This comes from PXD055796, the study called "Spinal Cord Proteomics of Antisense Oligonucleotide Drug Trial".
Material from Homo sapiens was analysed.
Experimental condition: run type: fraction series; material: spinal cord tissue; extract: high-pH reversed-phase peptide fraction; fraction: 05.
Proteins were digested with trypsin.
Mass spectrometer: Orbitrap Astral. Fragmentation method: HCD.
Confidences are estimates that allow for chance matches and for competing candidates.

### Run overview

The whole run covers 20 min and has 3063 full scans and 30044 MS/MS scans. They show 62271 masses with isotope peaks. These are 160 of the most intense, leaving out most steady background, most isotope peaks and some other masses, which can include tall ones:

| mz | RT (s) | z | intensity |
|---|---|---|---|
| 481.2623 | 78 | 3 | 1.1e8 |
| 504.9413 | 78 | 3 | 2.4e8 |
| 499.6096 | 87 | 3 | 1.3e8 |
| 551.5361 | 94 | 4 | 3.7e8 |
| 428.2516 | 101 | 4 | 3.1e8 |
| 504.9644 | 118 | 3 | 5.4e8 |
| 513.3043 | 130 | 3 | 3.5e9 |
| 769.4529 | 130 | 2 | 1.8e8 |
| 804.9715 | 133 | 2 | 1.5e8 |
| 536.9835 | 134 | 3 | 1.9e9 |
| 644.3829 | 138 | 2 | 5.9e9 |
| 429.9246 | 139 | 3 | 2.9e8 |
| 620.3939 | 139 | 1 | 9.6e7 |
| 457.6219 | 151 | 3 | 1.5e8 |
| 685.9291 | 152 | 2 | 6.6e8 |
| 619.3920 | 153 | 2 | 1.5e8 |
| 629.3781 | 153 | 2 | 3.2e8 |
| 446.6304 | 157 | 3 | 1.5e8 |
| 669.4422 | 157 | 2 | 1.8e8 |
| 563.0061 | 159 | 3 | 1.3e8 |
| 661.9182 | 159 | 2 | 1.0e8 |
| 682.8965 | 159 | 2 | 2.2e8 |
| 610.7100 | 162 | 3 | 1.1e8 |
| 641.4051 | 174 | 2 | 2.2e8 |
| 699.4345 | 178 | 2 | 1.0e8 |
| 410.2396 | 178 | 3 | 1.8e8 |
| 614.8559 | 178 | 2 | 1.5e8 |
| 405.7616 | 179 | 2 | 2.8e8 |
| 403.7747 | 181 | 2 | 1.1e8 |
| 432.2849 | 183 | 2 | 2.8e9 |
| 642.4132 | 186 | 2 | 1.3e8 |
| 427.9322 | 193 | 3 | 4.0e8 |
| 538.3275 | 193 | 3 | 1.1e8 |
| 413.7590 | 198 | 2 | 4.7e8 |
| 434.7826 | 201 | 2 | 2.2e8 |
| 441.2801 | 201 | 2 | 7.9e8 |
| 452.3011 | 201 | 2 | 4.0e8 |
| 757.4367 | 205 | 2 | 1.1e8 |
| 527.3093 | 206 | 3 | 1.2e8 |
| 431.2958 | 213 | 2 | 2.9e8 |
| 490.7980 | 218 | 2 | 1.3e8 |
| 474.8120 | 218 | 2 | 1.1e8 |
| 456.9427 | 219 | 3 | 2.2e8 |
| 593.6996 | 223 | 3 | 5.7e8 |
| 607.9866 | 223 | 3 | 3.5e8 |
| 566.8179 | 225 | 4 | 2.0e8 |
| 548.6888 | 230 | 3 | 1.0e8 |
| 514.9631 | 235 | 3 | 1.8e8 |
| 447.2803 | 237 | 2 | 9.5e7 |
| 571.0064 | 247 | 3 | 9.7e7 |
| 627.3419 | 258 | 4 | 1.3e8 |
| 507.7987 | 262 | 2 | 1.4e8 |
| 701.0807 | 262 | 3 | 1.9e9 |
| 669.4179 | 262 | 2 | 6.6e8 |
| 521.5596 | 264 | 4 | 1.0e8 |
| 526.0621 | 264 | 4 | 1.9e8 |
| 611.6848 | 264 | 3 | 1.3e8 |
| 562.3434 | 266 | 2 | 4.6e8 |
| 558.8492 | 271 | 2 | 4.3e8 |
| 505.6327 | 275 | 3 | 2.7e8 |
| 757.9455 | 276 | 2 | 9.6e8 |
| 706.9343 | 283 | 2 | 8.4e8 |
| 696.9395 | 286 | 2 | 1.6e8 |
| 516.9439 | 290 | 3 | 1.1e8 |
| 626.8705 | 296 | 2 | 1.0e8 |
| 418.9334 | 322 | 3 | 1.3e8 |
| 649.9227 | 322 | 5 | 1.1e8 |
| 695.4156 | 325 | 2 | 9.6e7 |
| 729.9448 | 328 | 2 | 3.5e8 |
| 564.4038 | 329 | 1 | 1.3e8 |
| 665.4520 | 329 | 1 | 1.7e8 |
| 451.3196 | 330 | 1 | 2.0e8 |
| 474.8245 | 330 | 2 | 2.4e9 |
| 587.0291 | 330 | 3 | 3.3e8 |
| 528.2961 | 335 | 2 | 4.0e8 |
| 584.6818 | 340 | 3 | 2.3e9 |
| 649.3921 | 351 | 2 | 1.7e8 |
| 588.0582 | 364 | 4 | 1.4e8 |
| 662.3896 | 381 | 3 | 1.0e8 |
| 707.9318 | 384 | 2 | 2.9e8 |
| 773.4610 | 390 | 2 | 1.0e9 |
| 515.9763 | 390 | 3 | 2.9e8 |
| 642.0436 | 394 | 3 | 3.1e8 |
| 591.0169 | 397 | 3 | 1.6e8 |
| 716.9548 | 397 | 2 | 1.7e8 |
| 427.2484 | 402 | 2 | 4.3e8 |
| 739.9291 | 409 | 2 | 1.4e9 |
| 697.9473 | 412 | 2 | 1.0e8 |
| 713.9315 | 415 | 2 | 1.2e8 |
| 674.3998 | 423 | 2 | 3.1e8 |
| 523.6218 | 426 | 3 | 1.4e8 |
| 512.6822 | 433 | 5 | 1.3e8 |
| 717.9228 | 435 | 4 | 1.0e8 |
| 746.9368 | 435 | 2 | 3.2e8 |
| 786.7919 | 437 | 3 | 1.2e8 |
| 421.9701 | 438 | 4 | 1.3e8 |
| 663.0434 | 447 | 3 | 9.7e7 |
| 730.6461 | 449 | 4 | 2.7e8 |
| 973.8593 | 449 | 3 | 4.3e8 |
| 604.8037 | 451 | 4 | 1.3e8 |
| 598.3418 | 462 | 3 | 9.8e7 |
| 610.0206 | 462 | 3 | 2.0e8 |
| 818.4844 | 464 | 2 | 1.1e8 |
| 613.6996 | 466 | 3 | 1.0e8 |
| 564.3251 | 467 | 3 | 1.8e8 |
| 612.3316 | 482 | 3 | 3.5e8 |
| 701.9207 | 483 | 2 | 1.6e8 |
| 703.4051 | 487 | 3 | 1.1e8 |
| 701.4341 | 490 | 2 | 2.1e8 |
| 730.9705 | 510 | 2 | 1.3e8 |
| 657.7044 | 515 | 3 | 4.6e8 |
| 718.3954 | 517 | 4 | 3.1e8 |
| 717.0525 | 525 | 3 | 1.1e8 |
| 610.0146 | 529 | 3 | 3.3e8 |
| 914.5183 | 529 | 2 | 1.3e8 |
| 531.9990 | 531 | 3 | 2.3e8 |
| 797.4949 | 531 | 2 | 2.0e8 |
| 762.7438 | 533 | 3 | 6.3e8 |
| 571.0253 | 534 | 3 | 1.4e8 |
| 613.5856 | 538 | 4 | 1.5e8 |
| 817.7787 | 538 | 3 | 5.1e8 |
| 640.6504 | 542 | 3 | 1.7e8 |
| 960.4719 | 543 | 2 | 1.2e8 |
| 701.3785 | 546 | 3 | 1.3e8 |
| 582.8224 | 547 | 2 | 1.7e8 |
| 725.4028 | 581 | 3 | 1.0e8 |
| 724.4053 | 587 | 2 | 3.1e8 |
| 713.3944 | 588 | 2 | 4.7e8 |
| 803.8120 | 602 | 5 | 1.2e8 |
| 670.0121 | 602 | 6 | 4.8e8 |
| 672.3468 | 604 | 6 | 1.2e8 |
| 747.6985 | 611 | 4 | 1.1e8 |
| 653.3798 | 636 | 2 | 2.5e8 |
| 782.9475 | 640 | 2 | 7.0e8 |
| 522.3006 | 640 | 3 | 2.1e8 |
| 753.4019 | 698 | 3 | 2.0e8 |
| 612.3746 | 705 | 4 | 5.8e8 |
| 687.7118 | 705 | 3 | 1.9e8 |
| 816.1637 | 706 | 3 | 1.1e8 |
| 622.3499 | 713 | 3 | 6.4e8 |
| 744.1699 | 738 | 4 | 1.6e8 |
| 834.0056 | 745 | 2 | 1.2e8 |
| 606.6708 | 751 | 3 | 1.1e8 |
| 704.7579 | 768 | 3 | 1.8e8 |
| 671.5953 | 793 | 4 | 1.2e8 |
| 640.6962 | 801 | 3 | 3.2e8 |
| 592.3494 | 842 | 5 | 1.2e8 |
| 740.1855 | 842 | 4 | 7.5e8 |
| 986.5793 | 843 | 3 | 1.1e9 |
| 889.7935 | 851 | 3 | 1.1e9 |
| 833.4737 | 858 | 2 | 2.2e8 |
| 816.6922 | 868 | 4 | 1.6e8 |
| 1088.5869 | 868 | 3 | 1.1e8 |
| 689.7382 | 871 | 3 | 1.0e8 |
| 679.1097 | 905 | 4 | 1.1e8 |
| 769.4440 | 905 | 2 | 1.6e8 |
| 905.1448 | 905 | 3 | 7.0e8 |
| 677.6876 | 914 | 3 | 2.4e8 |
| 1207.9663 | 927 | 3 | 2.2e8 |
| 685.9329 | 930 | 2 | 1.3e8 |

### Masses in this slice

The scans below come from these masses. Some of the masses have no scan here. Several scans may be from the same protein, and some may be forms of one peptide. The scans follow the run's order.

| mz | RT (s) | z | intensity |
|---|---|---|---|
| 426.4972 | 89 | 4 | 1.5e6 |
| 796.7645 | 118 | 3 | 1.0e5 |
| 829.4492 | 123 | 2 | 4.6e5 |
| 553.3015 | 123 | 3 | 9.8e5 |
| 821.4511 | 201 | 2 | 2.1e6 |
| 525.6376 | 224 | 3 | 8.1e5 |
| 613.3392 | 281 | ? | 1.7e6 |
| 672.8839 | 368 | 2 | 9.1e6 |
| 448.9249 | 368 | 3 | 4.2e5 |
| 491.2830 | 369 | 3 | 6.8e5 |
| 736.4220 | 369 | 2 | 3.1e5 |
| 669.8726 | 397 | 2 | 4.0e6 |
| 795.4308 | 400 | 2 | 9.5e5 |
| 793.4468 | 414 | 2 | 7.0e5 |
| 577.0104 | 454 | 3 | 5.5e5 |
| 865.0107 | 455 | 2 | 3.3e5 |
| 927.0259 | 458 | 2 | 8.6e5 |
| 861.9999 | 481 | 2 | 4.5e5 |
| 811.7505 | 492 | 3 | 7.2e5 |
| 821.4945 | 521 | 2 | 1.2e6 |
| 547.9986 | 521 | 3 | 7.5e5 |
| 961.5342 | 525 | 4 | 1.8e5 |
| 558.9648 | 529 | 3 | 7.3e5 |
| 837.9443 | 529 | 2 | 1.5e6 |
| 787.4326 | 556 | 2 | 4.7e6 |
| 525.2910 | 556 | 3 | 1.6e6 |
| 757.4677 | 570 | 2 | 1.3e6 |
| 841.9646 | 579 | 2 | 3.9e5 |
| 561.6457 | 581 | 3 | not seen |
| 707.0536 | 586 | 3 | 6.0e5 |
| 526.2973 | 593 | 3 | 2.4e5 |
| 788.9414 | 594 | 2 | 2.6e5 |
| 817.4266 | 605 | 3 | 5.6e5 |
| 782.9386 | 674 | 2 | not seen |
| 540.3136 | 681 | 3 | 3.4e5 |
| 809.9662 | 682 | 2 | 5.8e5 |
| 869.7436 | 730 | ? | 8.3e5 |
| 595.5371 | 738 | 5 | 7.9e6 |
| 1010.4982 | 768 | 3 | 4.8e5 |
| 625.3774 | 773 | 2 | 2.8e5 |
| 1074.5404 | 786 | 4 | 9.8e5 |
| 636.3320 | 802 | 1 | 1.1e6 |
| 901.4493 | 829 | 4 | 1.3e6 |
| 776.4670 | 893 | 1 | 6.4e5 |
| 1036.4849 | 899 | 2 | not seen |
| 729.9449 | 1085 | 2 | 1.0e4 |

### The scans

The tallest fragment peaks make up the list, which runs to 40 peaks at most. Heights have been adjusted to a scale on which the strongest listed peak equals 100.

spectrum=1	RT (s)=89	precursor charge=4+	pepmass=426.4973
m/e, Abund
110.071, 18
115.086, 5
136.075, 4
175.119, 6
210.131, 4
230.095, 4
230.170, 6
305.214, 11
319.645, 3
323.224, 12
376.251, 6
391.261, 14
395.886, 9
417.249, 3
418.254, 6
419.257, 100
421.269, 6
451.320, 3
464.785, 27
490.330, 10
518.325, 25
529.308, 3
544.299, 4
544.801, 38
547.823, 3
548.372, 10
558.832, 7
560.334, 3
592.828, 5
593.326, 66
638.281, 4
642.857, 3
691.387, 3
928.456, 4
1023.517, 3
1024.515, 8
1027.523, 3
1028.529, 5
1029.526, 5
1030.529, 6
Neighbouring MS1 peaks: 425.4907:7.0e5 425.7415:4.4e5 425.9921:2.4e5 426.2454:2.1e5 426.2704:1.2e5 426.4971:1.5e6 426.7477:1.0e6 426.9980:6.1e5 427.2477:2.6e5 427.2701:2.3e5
Labelled peaks:
y1 451.32
y2 548.37
y4^2+ 421.27
y5^2+ 464.79
y6^2+ 544.80
y7^2+ 593.33
y7^3+ 395.89
y8^2+ 642.86
b1 419.26
b2 518.33
a1 391.26
a2 490.33
int. PC(cam)SHR 638.28
immonium H 110.07
tag ion 305.21
Proposed peptides: {"(tmtpro)-NVPC(cam)SHRPK(tmtpro)": "secure"}
Source protein: Plexin-A4 (PLXNA4, Q9HCM2)

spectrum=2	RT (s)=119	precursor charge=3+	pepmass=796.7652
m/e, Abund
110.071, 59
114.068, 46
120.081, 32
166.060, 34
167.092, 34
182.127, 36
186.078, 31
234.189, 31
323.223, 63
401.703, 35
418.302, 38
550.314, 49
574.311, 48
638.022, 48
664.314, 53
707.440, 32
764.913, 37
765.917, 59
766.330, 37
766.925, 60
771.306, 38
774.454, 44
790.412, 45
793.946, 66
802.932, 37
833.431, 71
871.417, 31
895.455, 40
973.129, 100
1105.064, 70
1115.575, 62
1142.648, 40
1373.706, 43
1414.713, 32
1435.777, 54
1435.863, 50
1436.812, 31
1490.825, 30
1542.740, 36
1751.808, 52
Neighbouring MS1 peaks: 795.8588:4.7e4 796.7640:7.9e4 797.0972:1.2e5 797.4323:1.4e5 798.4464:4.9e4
Labelled peaks:
y11 1490.83
y12^2+ 802.93
b3 550.31
y12-H2O^2+ 793.95
immonium F 120.08
Proposed peptides: {"(tmtpro)-STGFSNPASQSTSQRPK(tmtpro)": "uncertain"}
Source protein: Coiled-coil domain-containing protein 28A (CCDC28A, Q8IWP9), if the peptide is right

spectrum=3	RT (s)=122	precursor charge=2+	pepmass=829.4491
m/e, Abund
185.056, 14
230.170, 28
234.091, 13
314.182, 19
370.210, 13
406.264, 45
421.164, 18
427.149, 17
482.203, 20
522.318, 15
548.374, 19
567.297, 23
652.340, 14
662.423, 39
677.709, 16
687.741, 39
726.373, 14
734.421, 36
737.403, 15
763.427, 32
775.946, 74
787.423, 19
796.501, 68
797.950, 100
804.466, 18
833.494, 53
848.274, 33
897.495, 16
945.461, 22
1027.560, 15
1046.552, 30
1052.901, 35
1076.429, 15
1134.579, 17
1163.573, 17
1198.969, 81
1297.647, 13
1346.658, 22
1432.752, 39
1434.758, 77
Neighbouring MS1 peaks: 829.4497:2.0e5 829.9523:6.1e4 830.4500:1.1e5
Labelled peaks:
y2 548.37
y4 662.42
b1 406.26
Proposed peptides: {"(tmtpro)-TC(cam)PVM(ox)SGGPK(tmtpro)": "probable"}
Source protein: MOB kinase activator 3B (MOB3B, Q86TA1)

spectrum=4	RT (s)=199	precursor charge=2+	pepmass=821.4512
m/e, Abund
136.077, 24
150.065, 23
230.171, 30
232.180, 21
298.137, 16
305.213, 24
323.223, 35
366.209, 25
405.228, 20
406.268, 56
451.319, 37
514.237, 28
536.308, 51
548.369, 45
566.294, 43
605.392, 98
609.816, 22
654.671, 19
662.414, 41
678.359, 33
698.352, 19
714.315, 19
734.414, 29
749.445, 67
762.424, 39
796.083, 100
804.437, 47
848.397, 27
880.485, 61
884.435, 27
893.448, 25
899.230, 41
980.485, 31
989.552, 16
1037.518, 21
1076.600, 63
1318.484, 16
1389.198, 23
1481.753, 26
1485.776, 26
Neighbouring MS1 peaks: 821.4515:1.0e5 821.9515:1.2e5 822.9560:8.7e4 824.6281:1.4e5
Against scan 3, this peptide measures about 16.00 Da lighter. The peaks in common include that scan's b1, y2 and y4.
Labelled peaks:
y1 451.32
y2 548.37
y3 605.39
y4 662.41
y5 749.45
y6 880.49
y8 1076.60
b1 406.27
b2 566.29
b4 762.42
b5 893.45
b6 980.49
b7 1037.52
y9-H2O^2+ 609.82
a4 734.41
tag ion 305.21
Proposed peptides: {"(tmtpro)-TC(cam)PVMSGGPK(tmtpro)": "secure"}
Source protein: MOB kinase activator 3B (MOB3B, Q86TA1)

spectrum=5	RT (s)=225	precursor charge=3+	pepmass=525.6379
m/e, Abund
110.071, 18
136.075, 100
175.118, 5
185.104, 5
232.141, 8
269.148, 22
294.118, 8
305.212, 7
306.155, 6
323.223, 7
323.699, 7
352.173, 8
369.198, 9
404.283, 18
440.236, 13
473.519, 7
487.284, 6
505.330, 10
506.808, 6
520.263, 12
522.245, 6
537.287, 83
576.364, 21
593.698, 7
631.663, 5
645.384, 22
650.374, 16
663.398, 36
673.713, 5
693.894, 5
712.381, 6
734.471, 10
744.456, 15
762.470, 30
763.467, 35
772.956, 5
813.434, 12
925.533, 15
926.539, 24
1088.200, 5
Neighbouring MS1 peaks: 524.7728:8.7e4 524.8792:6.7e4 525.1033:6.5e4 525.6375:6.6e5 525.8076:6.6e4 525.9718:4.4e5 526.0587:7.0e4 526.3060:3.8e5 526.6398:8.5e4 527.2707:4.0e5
Labelled peaks:
y1 175.12
y2 232.14
y3 369.20
y3^2+ 185.10
y4 440.24
y5 537.29
y5^2+ 269.15
y6 650.37
y7 813.43
b1 404.28
b2 505.33
b3 576.36
b4 663.40
b5 762.47
b6 925.53
y3-NH3 352.17
y5-NH3 520.26
b4-H2O 645.38
b5-H2O 744.46
a5 734.47
int. PAH 306.16
immonium H 110.07
immonium Y 136.08
tag ion 305.21
Proposed peptides: {"(tmtpro)-VTASVYIPAHGR": "secure"}
Source protein: WD repeat-containing protein 7 (WDR7, Q9Y4E6)

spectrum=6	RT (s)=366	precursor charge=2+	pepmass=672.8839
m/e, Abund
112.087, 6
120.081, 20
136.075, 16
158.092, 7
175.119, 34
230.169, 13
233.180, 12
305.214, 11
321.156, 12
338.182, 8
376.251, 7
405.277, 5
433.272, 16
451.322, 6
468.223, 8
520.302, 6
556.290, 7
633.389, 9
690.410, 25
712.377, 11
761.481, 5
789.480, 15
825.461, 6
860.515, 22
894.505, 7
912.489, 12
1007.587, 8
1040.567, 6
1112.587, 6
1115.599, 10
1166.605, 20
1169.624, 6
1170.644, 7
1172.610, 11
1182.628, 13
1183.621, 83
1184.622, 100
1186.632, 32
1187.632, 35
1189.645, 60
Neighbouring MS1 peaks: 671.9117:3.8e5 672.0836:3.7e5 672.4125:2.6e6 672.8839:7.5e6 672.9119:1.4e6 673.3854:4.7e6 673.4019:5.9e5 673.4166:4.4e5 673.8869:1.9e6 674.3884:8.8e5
Labelled peaks:
y1 175.12
y2 338.18
y4 556.29
y6 712.38
y7 825.46
y8 912.49
b1 433.27
b2 520.30
b3 633.39
b4 690.41
b5 789.48
b6 860.52
b7 1007.59
b8 1170.64
y1-NH3 158.09
y2-NH3 321.16
y3-NH3 468.22
a1 405.28
a5 761.48
immonium R-NH3 112.09
immonium F 120.08
immonium Y 136.08
tag ion 305.21
Proposed peptides: {"(tmtpro)-QSLGVAFYR": "secure"}
Source protein: Ras-related protein Rab-7a (RAB7A, P51149)

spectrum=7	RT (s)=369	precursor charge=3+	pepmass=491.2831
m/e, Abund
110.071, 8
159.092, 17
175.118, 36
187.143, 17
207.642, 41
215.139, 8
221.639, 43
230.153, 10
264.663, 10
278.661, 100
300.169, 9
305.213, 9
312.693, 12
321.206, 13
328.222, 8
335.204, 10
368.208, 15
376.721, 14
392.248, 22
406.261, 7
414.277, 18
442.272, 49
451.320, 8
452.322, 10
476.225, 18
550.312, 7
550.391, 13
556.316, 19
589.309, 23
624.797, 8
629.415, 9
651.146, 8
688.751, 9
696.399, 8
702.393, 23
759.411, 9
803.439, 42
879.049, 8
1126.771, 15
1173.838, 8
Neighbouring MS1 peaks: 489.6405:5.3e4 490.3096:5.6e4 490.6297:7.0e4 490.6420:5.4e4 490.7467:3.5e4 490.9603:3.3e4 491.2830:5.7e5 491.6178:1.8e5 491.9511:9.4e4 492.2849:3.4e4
Labelled peaks:
y1 175.12
y3 476.23
y4 589.31
y5 702.39
y6 803.44
b1 442.27
b1^2+ 221.64
b2 556.32
b2^2+ 278.66
b3^2+ 335.20
b4-H2O^2+ 376.72
a1 414.28
int. IT-CO 187.14
int. IT 215.14
int. LW 300.17
int. ITL 328.22
immonium H 110.07
immonium W 159.09
tag ion 305.21
Proposed peptides: {"(tmtpro)-HNITLLWDR": "secure"}
Source protein: Mitochondrial disaggregase (CLPB, Q9H078)

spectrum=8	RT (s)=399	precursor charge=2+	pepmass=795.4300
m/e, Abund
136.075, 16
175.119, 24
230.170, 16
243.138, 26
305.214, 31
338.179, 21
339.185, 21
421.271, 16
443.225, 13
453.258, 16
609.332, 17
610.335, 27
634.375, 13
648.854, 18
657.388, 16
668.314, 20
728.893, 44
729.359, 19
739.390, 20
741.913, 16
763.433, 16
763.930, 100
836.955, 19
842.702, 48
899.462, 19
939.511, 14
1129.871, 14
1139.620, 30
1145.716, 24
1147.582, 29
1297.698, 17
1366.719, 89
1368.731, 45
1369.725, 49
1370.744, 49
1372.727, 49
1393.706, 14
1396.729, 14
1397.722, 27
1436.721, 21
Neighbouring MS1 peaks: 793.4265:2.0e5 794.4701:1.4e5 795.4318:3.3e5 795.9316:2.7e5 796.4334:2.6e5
Labelled peaks:
y1 175.12
y2 338.18
y5 609.33
b4 739.39
b10-H2O 1397.72
precursor-CH4SO^2+ 763.43
immonium Y 136.08
tag ion 305.21
Proposed peptides: {"(tmtpro)-M(ox)SLSLEVATYR": "probable"}
Source protein: Nestin (NES, P48681)

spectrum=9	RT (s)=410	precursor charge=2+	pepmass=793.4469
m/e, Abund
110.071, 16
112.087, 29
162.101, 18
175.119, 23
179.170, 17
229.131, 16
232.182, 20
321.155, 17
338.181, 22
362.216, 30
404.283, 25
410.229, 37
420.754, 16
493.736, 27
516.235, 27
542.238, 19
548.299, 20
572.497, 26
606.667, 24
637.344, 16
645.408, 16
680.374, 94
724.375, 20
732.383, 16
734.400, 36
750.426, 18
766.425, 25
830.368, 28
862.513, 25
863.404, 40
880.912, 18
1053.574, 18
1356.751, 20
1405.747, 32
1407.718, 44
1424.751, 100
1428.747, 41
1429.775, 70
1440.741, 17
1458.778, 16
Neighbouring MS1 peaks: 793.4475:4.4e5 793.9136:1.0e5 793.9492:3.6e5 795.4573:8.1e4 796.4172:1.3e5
Labelled peaks:
y1 175.12
y2 338.18
y8 862.51
b4 637.34
b5 724.38
y2-NH3 321.16
immonium R-NH3 112.09
Proposed peptides: {"(tmtpro)-SSASSLGLGLAYR": "favoured"}
Source protein: Alpha-internexin (INA, Q16352), if the peptide is right

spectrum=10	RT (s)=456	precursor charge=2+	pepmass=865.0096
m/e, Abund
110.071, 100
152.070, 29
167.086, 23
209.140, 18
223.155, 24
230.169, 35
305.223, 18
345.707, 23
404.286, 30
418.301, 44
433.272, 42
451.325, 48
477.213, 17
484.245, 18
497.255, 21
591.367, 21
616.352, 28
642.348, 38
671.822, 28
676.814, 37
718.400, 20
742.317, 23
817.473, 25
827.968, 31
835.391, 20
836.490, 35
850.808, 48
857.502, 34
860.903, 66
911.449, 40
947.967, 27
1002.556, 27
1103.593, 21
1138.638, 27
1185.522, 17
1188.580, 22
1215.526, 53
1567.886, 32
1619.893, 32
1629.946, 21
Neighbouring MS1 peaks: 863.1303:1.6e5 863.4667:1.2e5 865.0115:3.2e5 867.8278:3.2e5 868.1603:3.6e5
Labelled peaks:
y1 451.33
b1 418.30
b4 718.40
b5 817.47
b7 1002.56
Proposed peptides: {"(tmtpro)-LGENVANIYK(tmtpro)": "probable"}
Source protein: F-box only protein 7 (FBXO7, Q9Y3I1)

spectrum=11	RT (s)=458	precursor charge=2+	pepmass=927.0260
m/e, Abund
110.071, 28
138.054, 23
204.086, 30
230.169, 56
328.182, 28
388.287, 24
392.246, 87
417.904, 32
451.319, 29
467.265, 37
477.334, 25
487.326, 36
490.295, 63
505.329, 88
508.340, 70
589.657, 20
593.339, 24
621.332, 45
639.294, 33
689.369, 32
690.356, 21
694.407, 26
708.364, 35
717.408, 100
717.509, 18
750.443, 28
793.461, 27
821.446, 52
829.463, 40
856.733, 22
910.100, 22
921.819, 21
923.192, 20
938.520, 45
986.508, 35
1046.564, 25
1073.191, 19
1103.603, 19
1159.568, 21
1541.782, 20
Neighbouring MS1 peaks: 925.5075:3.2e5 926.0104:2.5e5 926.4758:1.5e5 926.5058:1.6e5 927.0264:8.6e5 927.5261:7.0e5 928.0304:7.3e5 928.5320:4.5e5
Labelled peaks:
y1 451.32
y2 508.34
y4 750.44
b1 392.25
b2 505.33
b4 717.41
b7 1103.60
y6-NH3^2+ 467.27
a2 477.33
Proposed peptides: {"(tmtpro)-SLPDWTVQNGK(tmtpro)": "secure"}
Source protein: Platelet endothelial cell adhesion molecule (PECAM1, P16284)

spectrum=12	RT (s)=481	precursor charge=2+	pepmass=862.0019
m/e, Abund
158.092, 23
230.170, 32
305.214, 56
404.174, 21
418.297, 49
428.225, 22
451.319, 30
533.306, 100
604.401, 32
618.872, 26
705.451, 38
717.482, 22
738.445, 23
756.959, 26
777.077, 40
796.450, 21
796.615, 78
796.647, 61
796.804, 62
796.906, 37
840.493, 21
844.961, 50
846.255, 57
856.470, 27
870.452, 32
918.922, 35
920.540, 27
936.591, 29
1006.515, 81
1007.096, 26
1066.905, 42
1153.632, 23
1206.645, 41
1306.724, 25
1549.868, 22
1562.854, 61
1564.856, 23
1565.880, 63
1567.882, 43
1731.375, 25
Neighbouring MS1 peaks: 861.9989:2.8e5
Labelled peaks:
y5 533.31
y10 1006.52
y12 1206.65
b1 418.30
b3 604.40
b4 717.48
y1-NH3 158.09
tag ion 305.21
Proposed peptides: {"(tmtpro)-LVSISVGTEGTVTR": "probable"}
Source protein: Cortactin-binding protein 2 (CTTNBP2, Q8WZ74)

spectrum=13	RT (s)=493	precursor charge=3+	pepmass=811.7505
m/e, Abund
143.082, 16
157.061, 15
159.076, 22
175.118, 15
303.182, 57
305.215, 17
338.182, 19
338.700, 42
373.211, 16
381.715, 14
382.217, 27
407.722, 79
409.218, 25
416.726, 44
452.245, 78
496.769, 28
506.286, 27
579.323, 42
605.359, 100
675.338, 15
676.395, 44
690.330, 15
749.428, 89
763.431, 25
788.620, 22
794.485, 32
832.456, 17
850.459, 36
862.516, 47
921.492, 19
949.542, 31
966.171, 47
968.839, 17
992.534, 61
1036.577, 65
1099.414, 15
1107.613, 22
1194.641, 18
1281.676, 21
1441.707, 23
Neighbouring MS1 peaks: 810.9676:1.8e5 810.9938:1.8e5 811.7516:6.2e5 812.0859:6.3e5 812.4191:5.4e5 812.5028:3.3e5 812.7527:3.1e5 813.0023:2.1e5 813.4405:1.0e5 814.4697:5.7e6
Labelled peaks:
y1 175.12
y2 338.18
y3 409.22
y5 579.32
y7 749.43
y8 862.52
y9 949.54
y10 1036.58
y11 1107.61
y12 1194.64
y13 1281.68
y14 1441.71
b2 506.29
b3 605.36
b4 676.40
b5 763.43
b6 850.46
b7 921.49
b8 992.53
b6-H2O 832.46
int. AA 143.08
int. AS 159.08
tag ion 305.22
Proposed peptides: {"(tmtpro)-SNVASSAAC(cam)SSASSLGLGLAYR": "secure"}
Source protein: Alpha-internexin (INA, Q16352)

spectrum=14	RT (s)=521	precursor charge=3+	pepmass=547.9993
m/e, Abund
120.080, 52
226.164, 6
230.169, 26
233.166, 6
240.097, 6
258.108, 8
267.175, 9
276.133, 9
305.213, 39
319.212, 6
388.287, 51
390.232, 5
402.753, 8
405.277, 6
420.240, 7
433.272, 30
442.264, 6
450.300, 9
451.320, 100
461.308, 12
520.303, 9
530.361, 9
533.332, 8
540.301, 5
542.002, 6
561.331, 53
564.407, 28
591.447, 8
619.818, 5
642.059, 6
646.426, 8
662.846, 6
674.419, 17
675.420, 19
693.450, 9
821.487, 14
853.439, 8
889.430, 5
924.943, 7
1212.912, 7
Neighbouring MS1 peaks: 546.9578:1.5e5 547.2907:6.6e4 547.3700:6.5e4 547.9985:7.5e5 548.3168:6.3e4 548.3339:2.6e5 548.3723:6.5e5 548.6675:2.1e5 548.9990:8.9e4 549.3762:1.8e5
Labelled peaks:
y1 451.32
y1^2+ 226.16
y2 564.41
y3 693.45
b1 433.27
b2 561.33
b3 674.42
b4 821.49
a1 405.28
a2 533.33
a3 646.43
precursor-H2O^3+ 542.00
int. QE-H2O 240.10
int. QE 258.11
int. FQ 276.13
immonium F 120.08
tag ion 305.21
Proposed peptides: {"(tmtpro)-QQLFQELK(tmtpro)": "secure"}
Source protein: Chaperone Ric-8A (RIC8A, Q9NPQ8)

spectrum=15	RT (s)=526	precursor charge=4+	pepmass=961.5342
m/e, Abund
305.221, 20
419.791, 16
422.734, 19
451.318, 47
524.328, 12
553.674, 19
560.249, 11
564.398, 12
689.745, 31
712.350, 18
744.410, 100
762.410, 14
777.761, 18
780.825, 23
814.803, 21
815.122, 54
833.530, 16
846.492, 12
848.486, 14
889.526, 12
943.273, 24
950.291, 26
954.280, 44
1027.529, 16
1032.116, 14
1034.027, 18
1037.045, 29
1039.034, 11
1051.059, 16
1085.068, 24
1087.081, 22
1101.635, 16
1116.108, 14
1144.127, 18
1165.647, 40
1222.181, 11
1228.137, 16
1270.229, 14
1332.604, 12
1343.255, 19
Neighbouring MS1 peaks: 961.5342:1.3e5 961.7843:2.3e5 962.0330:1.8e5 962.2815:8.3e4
Labelled peaks:
y1 451.32
b2^2+ 419.79
b11^2+ 1116.11
b11^3+ 744.41
b12^2+ 1165.65
b13^2+ 1222.18
b13^3+ 815.12
y15-H2O^2+ 1034.03
b14-NH3^2+ 1270.23
Proposed peptides: {"(tmtpro)-K(tmtpro)TDFK(tmtpro)PEDENNVLIQYTNAC(cam)VK(tmtpro)": "uncertain"}
Source protein: Exocyst complex component 5 (EXOC5, O00471), if the peptide is right

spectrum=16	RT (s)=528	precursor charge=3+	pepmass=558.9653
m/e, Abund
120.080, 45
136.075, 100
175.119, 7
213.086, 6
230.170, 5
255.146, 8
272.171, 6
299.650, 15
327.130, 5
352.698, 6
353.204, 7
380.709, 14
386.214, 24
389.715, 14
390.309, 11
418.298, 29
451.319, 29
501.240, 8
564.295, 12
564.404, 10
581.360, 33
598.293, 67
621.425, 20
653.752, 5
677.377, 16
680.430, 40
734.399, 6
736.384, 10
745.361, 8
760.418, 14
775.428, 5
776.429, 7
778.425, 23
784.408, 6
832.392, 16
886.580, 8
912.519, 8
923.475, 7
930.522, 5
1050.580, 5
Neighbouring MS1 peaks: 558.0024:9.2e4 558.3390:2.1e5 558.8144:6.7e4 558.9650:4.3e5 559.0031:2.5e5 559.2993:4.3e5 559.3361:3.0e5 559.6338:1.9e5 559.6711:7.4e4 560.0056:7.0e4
Labelled peaks:
y1 175.12
y2 272.17
y3 386.21
y4 501.24
y5 598.29
y5^2+ 299.65
y6 745.36
y7 832.39
b1 418.30
b2 581.36
b3 680.43
b5 930.52
y2-NH3 255.15
b5-H2O 912.52
int. PD 213.09
int. PDN 327.13
immonium F 120.08
immonium Y 136.08
Proposed peptides: {"(tmtpro)-IYVYSFPDNPR": "secure"}
Source protein: WD repeat domain phosphoinositide-interacting protein 4 (WDR45, Q9Y484)
Likely co-fragmented peptide: (tmtpro)-DSGITYLGIK(tmtpro) (3+, m/z 559.00): y1 451.32, b3 564.30, y2 564.40, y3 621.43, b4 677.38, b5 778.43

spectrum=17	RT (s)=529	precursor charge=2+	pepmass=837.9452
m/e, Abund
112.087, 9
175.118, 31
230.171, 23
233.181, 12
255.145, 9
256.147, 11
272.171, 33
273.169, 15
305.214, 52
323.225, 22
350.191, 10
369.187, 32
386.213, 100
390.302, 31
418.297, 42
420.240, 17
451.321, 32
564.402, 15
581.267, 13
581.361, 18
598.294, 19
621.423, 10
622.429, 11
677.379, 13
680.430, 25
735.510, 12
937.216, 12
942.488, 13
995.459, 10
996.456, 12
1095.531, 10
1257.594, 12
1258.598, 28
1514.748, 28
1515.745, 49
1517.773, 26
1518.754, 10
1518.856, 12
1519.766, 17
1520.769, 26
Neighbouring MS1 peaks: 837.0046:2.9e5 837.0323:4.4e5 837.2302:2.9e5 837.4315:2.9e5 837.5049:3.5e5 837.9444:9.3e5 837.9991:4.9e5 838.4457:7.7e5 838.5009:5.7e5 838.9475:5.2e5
Same neutral mass as scan 16, at another charge and at about the same time. Shared peaks include scan 16's b1, b2, b3, y1, y2, y3 and y5.
Labelled peaks:
y1 175.12
y2 272.17
y3 386.21
y5 598.29
y8 995.46
y10 1257.59
b1 418.30
b2 581.36
b3 680.43
y2-NH3 255.15
y3-NH3 369.19
y5-NH3 581.27
a1 390.30
immonium R-NH3 112.09
tag ion 305.21
y8 isotope 996.46
Proposed peptides: {"(tmtpro)-IYVYSFPDNPR": "secure"}
Source protein: WD repeat domain phosphoinositide-interacting protein 4 (WDR45, Q9Y484)

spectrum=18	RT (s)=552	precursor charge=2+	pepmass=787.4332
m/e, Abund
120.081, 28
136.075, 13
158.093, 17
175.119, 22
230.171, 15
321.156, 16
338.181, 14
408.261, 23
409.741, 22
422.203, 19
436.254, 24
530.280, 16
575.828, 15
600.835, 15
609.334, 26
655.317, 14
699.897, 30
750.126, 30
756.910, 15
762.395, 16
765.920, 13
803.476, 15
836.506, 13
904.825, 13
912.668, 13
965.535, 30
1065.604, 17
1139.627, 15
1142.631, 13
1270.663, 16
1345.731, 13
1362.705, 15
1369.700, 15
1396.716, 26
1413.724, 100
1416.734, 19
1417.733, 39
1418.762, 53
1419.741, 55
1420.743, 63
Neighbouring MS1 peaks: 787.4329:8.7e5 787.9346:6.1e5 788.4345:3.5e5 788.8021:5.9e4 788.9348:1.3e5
Compared with scan 8, this peptide measures about 15.99 Da lighter. The peaks in common include that scan's y1, y2 and y5.
Labelled peaks:
y1 175.12
y2 338.18
y5 609.33
b1 436.25
b6 965.54
y1-NH3 158.09
y2-NH3 321.16
y3-NH3 422.20
a1 408.26
immonium Y 136.08
Proposed peptides: {"(tmtpro)-MSLSLEVATYR": "probable"}
Source protein: Nestin (NES, P48681)

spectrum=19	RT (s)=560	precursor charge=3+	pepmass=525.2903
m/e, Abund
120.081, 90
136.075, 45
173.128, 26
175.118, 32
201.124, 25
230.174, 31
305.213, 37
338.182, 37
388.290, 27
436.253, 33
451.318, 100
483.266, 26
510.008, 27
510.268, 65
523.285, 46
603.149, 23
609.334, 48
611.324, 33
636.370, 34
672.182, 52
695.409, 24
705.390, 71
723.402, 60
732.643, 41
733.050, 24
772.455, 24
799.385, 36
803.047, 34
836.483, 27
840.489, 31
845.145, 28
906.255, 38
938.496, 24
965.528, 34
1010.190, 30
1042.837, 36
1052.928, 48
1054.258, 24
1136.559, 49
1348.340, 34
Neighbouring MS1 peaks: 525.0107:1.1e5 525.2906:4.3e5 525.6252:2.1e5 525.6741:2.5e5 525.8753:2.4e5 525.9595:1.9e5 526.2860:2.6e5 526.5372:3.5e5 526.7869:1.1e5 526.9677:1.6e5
The same neutral mass as scan 18, in a different charge state and at about the same time. The peaks in common include that scan's b1, b6, y1, y2 and y5.
Labelled peaks:
y1 175.12
y2 338.18
y4 510.27
y5 609.33
y8 938.50
b1 436.25
b2 523.29
b3 636.37
b4 723.40
b5 836.48
b6 965.53
b4-H2O 705.39
a4 695.41
immonium Y 136.08
tag ion 305.21
Proposed peptides: {"(tmtpro)-MSLSLEVATYR": "secure"}
Source protein: Nestin (NES, P48681)

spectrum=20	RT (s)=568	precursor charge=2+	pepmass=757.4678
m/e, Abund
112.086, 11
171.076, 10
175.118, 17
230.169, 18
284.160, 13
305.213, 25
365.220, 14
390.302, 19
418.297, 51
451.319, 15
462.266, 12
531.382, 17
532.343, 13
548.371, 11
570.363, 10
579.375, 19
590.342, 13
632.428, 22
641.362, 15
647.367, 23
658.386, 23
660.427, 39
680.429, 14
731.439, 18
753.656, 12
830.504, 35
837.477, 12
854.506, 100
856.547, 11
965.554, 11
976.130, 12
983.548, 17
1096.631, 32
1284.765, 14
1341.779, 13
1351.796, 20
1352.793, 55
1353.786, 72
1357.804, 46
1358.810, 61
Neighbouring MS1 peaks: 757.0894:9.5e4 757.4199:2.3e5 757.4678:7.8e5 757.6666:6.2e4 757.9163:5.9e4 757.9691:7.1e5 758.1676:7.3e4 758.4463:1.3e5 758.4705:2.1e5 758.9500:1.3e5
Labelled peaks:
y1 175.12
y4 462.27
y6 658.39
y8 854.51
y9 983.55
y10 1096.63
b1 418.30
b2 531.38
b3 660.43
b5 856.55
y6-NH3 641.36
y8-NH3 837.48
a1 390.30
a3 632.43
int. PVS 284.16
immonium R-NH3 112.09
tag ion 305.21
Proposed peptides: {"(tmtpro)-LLEPVPVSVTR": "secure"}
Source protein: Archaemetzincin-2 (AMZ2, Q86W34)

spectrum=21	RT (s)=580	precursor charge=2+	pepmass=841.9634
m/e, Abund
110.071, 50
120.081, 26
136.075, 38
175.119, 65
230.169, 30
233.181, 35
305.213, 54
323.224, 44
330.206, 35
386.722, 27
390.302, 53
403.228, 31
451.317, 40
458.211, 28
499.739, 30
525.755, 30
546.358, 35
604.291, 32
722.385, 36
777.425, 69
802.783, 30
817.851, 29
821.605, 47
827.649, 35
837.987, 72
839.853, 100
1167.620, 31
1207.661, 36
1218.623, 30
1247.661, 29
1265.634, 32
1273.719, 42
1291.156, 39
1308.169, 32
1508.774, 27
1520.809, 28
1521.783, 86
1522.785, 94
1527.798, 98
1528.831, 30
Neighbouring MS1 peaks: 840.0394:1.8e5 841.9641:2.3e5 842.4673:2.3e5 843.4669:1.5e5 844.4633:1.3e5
Labelled peaks:
y1 175.12
y3 403.23
y11 1265.63
b2 546.36
b4 777.43
b8 1167.62
a1 390.30
immonium F 120.08
tag ion 305.21
Proposed peptides: {"(tmtpro)-LQC(cam)AVGFSIVER": "secure"}
Source protein: Archaemetzincin-2 (AMZ2, Q86W34)

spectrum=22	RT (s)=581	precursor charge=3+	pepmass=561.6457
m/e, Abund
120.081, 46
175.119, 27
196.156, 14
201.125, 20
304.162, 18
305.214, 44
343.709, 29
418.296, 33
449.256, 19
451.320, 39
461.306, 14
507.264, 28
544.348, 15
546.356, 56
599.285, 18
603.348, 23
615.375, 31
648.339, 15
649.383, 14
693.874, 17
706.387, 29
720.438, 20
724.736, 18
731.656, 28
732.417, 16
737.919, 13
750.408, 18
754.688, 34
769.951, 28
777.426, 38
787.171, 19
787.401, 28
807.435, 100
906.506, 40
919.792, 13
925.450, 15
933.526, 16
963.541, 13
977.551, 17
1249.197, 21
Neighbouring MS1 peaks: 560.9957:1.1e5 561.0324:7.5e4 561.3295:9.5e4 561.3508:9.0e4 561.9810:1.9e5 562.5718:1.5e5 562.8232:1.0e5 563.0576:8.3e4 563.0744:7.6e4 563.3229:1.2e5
The same neutral mass as scan 21, at another charge and at about the same time. Shared peaks include scan 21's b2, b4 and y1.
Labelled peaks:
y1 175.12
y2 304.16
y5 603.35
y6 750.41
y7 807.44
y8 906.51
y9 977.55
b1 418.30
b2 546.36
b3 706.39
b4 777.43
b6 933.53
int. SI 201.13
immonium F 120.08
tag ion 305.21
Proposed peptides: {"(tmtpro)-LQC(cam)AVGFSIVER": "secure"}
Source protein: Archaemetzincin-2 (AMZ2, Q86W34)

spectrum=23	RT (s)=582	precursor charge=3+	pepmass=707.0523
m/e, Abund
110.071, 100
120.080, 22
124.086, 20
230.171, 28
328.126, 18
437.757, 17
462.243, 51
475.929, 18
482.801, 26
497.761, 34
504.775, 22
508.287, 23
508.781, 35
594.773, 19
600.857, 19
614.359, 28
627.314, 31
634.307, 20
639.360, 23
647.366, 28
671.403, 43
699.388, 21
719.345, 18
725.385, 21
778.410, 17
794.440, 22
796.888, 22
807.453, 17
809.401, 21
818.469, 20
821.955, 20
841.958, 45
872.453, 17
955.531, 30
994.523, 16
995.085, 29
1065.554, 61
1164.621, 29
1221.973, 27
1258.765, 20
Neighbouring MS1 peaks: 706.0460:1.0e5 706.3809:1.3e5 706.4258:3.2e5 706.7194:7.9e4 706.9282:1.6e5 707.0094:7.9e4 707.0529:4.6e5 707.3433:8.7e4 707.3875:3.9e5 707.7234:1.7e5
Labelled peaks:
y3 671.40
y4 818.47
y5 955.53
b3 647.37
b4 794.44
b6 994.52
b7 1065.55
b8 1164.62
immonium H 110.07
immonium F 120.08
Proposed peptides: {"(tmtpro)-VENFEAAVHFYGK(tmtpro)": "secure"}
Source protein: Small glutamine-rich tetratricopeptide repeat-containing protein alpha (SGTA, O43765)

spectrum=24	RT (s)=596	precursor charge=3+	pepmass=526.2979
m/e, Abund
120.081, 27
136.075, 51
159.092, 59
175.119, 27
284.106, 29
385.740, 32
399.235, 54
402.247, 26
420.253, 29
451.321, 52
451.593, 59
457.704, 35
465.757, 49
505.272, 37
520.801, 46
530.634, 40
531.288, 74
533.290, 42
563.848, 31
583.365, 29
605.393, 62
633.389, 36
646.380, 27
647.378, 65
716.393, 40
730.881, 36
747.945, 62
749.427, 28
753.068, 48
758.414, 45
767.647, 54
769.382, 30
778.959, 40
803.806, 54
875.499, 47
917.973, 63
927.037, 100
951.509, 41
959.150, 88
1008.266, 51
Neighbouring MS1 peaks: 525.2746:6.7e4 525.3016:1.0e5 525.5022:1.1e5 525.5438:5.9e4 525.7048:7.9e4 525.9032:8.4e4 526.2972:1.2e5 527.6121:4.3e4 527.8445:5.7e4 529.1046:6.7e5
Labelled peaks:
y1 175.12
y3 402.25
y4 531.29
y6 758.41
b4 633.39
a4 605.39
immonium W 159.09
Proposed peptides: {"(tmtpro)-SLGAWNLENLR": "probable"}
Source protein: Nestin (NES, P48681)

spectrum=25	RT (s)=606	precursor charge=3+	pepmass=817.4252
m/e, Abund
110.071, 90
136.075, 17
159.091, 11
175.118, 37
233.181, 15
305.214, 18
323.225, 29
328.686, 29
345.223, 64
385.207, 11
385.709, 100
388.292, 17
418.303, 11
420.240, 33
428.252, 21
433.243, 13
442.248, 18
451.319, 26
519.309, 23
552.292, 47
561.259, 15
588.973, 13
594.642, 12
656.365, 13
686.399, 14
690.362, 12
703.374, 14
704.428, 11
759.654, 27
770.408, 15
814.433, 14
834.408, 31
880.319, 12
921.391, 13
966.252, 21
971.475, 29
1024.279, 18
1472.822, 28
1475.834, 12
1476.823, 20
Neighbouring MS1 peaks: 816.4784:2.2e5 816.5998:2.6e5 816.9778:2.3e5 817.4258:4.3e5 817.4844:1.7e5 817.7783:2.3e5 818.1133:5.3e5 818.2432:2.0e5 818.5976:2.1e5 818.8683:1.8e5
Labelled peaks:
y1 175.12
y3 345.22
y7 703.37
y8 834.41
y9 971.48
b1 420.24
b2 519.31
b3 656.37
b3^2+ 328.69
b4 770.41
b4^2+ 385.71
b5^2+ 442.25
b7^2+ 552.29
b9^2+ 690.36
b5-H2O^2+ 433.24
immonium H 110.07
immonium Y 136.08
tag ion 305.21
Proposed peptides: {"(tmtpro)-DVHNIYGLYVHMATADGLR picked at isotope +1": "secure"}
Source protein: Neutral alpha-glucosidase AB (GANAB, Q14697)

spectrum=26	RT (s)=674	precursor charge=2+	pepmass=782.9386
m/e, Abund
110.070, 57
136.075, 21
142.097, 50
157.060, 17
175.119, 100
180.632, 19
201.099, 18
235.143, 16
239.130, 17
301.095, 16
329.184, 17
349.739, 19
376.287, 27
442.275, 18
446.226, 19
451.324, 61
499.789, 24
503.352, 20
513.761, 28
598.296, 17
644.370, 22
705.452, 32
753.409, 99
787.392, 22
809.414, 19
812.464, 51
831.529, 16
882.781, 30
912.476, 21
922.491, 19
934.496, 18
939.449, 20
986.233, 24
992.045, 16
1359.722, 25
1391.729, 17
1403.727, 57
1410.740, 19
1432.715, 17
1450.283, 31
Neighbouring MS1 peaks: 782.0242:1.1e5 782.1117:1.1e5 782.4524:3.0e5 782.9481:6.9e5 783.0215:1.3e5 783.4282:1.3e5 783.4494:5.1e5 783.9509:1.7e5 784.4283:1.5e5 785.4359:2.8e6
Labelled peaks:
y1 175.12
y6 812.46
b4 753.41
a1 376.29
immonium Y 136.08
Proposed peptides: {"(tmtpro)-VAYDLVYYVR": "uncertain"}
Source protein: IgGFc-binding protein (FCGBP, Q9Y6R7), if the peptide is right

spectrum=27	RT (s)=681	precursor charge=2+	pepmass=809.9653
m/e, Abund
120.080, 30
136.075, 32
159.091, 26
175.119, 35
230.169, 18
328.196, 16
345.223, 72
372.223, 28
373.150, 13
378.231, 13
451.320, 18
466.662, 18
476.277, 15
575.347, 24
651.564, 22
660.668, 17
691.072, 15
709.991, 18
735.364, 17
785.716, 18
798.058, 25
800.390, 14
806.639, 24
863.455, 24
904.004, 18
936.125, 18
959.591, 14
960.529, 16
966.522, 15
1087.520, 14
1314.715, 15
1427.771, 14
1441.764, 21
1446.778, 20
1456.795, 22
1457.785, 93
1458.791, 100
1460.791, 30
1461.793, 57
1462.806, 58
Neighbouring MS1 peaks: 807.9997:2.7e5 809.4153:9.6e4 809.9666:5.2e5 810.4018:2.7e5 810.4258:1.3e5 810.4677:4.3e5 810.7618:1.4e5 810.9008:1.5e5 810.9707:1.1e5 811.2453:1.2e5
Labelled peaks:
y1 175.12
y3 345.22
b3 476.28
b4 575.35
b8 959.59
y3-NH3 328.20
immonium W 159.09
Proposed peptides: {"(tmtpro)-GGGVVSVVWEGLR": "probable"}
Source protein: Paralemmin-3 (PALM3, A6NDB9)

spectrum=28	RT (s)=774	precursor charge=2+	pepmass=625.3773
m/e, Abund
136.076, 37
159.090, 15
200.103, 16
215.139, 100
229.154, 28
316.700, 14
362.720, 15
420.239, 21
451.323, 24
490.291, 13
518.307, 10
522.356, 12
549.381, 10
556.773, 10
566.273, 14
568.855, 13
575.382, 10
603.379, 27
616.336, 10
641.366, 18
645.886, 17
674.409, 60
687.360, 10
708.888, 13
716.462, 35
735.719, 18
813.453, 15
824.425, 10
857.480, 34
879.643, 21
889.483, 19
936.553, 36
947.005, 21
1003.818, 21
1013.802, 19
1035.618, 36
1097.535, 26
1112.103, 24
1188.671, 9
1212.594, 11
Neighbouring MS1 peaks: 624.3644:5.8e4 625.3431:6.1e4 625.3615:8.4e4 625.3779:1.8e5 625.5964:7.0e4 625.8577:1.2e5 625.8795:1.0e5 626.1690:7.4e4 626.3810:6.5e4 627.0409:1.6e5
Labelled peaks:
y2 215.14
b2 490.29
b3 603.38
b4 716.46
b6 936.55
b7 1035.62
a3 575.38
immonium Y 136.08
Proposed peptides: {"(tmtpro)-QGLLYGVPV": "secure"}
Source protein: Fatty-acid amide hydrolase 1 (FAAH, O00519)

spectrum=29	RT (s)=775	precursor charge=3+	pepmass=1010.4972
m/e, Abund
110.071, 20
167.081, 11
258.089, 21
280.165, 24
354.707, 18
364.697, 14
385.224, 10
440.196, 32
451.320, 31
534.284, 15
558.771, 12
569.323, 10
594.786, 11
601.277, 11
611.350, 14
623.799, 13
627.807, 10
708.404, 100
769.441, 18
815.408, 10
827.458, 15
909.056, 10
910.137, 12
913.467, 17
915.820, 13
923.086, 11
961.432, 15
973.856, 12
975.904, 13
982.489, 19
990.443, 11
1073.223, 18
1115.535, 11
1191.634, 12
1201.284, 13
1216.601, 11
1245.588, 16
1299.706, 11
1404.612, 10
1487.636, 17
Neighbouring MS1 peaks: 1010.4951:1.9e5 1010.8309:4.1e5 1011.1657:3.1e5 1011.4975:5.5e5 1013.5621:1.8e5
Labelled peaks:
y1 451.32
y2 611.35
y3 708.40
y3^2+ 354.71
b2 569.32
b4 769.44
b7 1115.54
b9 1404.61
b10-H2O 1487.64
Proposed peptides: {"(tmtpro)-TYTVGC(cam)EEC(cam)TVFPC(cam)LSIPC(cam)K(tmtpro)": "probable"}
Source protein: Metalloproteinase inhibitor 1 (TIMP1, P01033)

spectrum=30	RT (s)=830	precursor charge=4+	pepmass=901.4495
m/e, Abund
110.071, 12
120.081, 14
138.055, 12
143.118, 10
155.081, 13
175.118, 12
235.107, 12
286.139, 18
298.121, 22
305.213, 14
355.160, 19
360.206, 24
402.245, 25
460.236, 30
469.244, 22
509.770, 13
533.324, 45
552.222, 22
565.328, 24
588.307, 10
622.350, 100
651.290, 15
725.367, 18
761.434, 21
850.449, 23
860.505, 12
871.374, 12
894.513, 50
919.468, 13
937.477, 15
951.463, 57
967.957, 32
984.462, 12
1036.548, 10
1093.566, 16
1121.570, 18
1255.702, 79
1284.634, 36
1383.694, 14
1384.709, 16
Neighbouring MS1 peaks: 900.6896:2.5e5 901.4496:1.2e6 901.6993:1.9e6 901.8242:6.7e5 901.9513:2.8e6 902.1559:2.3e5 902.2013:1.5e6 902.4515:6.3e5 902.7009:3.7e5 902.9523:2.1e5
Labelled peaks:
y1 175.12
y3 402.25
y5 588.31
y6 725.37
y8 951.46
y10 1121.57
y11 1284.63
y12 1383.69
y17^2+ 967.96
b2 565.33
b3 622.35
b5 850.45
b6 937.48
b7 1036.55
b8 1093.57
b6-H2O 919.47
int. GP 155.08
int. FS 235.11
int. GLD 286.14
int. PGMEH 552.22
int. PGMEHV 651.29
immonium H 110.07
immonium F 120.08
tag ion 305.21
y12 isotope 1384.71
Proposed peptides: {"(tmtpro)-PYGPMSVGLDFSLPGMEHVYGIPEHADNLR": "secure"}
Source protein: Neutral alpha-glucosidase AB (GANAB, Q14697)

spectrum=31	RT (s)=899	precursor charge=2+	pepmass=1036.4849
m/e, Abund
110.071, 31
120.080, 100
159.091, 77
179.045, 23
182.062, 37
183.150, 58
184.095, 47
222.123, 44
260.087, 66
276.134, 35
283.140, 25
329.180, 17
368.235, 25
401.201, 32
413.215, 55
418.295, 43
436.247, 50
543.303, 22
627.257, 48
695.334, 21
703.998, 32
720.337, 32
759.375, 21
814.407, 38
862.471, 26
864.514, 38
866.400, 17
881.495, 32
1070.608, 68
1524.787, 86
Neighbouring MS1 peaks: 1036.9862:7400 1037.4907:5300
Labelled peaks: -
Proposed peptides: not identified

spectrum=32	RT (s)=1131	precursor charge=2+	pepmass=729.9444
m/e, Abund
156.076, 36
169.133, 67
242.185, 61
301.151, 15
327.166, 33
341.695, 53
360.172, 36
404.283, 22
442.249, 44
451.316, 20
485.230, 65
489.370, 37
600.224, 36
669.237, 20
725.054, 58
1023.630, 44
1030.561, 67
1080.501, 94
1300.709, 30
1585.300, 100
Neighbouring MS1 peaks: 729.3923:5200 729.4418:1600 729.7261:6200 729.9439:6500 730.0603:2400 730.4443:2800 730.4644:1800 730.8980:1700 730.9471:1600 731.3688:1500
Labelled peaks: -
Proposed peptides: unidentified

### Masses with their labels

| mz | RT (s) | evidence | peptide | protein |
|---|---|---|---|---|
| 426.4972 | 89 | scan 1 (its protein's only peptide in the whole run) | (tmtpro)-NVPC(cam)SHRPK(tmtpro) | PLXNA4 (rests on one peptide) |
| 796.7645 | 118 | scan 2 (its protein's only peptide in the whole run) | (tmtpro)-STGFSNPASQSTSQRPK(tmtpro) (uncertain) | CCDC28A, if the peptide is right (rests on one peptide) |
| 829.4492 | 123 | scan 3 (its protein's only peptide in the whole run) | (tmtpro)-TC(cam)PVM(ox)SGGPK(tmtpro) | MOB3B (rests on one peptide) |
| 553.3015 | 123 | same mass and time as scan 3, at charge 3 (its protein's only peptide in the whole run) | (tmtpro)-TC(cam)PVM(ox)SGGPK(tmtpro) | MOB3B (rests on one peptide) |
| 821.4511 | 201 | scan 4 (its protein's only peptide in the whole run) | (tmtpro)-TC(cam)PVMSGGPK(tmtpro) | MOB3B (rests on one peptide) |
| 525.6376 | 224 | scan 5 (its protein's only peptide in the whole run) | (tmtpro)-VTASVYIPAHGR | WDR7 (rests on one peptide) |
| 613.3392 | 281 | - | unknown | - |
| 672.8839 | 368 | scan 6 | (tmtpro)-QSLGVAFYR | RAB7A |
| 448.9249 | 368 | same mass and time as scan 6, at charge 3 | (tmtpro)-QSLGVAFYR | RAB7A |
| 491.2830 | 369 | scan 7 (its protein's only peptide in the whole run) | (tmtpro)-HNITLLWDR | CLPB (rests on one peptide) |
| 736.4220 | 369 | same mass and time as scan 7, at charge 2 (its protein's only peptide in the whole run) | (tmtpro)-HNITLLWDR | CLPB (rests on one peptide) |
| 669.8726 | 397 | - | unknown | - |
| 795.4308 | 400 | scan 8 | (tmtpro)-M(ox)SLSLEVATYR | NES |
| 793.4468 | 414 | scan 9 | (tmtpro)-SSASSLGLGLAYR (uncertain) | INA, if the peptide is right |
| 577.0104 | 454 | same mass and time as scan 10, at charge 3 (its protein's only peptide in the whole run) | (tmtpro)-LGENVANIYK(tmtpro) | FBXO7 (rests on one peptide) |
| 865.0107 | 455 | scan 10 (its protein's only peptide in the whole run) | (tmtpro)-LGENVANIYK(tmtpro) | FBXO7 (rests on one peptide) |
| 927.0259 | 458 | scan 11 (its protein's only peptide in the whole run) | (tmtpro)-SLPDWTVQNGK(tmtpro) | PECAM1 (rests on one peptide) |
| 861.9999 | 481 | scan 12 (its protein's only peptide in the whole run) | (tmtpro)-LVSISVGTEGTVTR | CTTNBP2 (rests on one peptide) |
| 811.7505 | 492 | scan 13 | (tmtpro)-SNVASSAAC(cam)SSASSLGLGLAYR | INA |
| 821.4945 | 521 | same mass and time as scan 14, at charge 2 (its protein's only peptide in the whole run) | (tmtpro)-QQLFQELK(tmtpro) | RIC8A (rests on one peptide) |
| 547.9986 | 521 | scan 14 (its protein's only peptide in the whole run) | (tmtpro)-QQLFQELK(tmtpro) | RIC8A (rests on one peptide) |
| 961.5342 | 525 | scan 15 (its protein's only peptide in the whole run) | (tmtpro)-K(tmtpro)TDFK(tmtpro)PEDENNVLIQYTNAC(cam)VK(tmtpro) (uncertain) | EXOC5, if the peptide is right (rests on one peptide) |
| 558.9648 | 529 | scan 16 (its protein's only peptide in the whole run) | (tmtpro)-IYVYSFPDNPR | WDR45 (rests on one peptide) |
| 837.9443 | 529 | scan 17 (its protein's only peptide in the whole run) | (tmtpro)-IYVYSFPDNPR | WDR45 (rests on one peptide) |
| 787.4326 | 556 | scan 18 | (tmtpro)-MSLSLEVATYR | NES |
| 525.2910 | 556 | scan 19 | (tmtpro)-MSLSLEVATYR | NES |
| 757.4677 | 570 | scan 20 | (tmtpro)-LLEPVPVSVTR | AMZ2 |
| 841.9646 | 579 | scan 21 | (tmtpro)-LQC(cam)AVGFSIVER | AMZ2 |
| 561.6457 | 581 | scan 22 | (tmtpro)-LQC(cam)AVGFSIVER | AMZ2 |
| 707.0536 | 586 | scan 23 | (tmtpro)-VENFEAAVHFYGK(tmtpro) | SGTA |
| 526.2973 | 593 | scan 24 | (tmtpro)-SLGAWNLENLR | NES |
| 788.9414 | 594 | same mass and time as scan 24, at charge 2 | (tmtpro)-SLGAWNLENLR | NES |
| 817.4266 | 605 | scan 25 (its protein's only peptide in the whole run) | (tmtpro)-DVHNIYGLYVHMATADGLR picked at isotope +1 | GANAB (rests on one peptide) |
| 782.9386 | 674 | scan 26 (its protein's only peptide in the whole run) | (tmtpro)-VAYDLVYYVR (uncertain) | FCGBP, if the peptide is right (rests on one peptide) |
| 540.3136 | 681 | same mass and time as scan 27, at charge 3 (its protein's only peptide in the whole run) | (tmtpro)-GGGVVSVVWEGLR | PALM3 (rests on one peptide) |
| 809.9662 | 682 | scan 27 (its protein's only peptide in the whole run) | (tmtpro)-GGGVVSVVWEGLR | PALM3 (rests on one peptide) |
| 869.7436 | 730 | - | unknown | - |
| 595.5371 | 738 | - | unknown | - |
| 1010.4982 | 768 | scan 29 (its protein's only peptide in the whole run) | (tmtpro)-TYTVGC(cam)EEC(cam)TVFPC(cam)LSIPC(cam)K(tmtpro) | TIMP1 (rests on one peptide) |
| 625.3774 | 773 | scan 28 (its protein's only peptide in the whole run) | (tmtpro)-QGLLYGVPV | FAAH (rests on one peptide) |
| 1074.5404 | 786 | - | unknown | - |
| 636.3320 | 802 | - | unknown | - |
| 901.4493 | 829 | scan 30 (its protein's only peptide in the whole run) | (tmtpro)-PYGPMSVGLDFSLPGMEHVYGIPEHADNLR | GANAB (rests on one peptide) |
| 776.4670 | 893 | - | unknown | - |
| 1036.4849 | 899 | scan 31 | unknown | - |
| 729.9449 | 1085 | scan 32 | unknown | - |

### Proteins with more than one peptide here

- Scans 8, 18, 19 and 24: 2 peptides of Nestin (NES, P48681). These scans cover residues 293-303 and 894-904 of its 1621 residues.
- Scans 20, 21 and 22: 2 peptides of Archaemetzincin-2 (AMZ2, Q86W34). These scans cover residues 126-136 and 296-307 of its 360 residues.
- Scans 25 and 30: 2 peptides of Neutral alpha-glucosidase AB (GANAB, Q14697). These scans cover residues 238-267 and 570-588 of its 944 residues.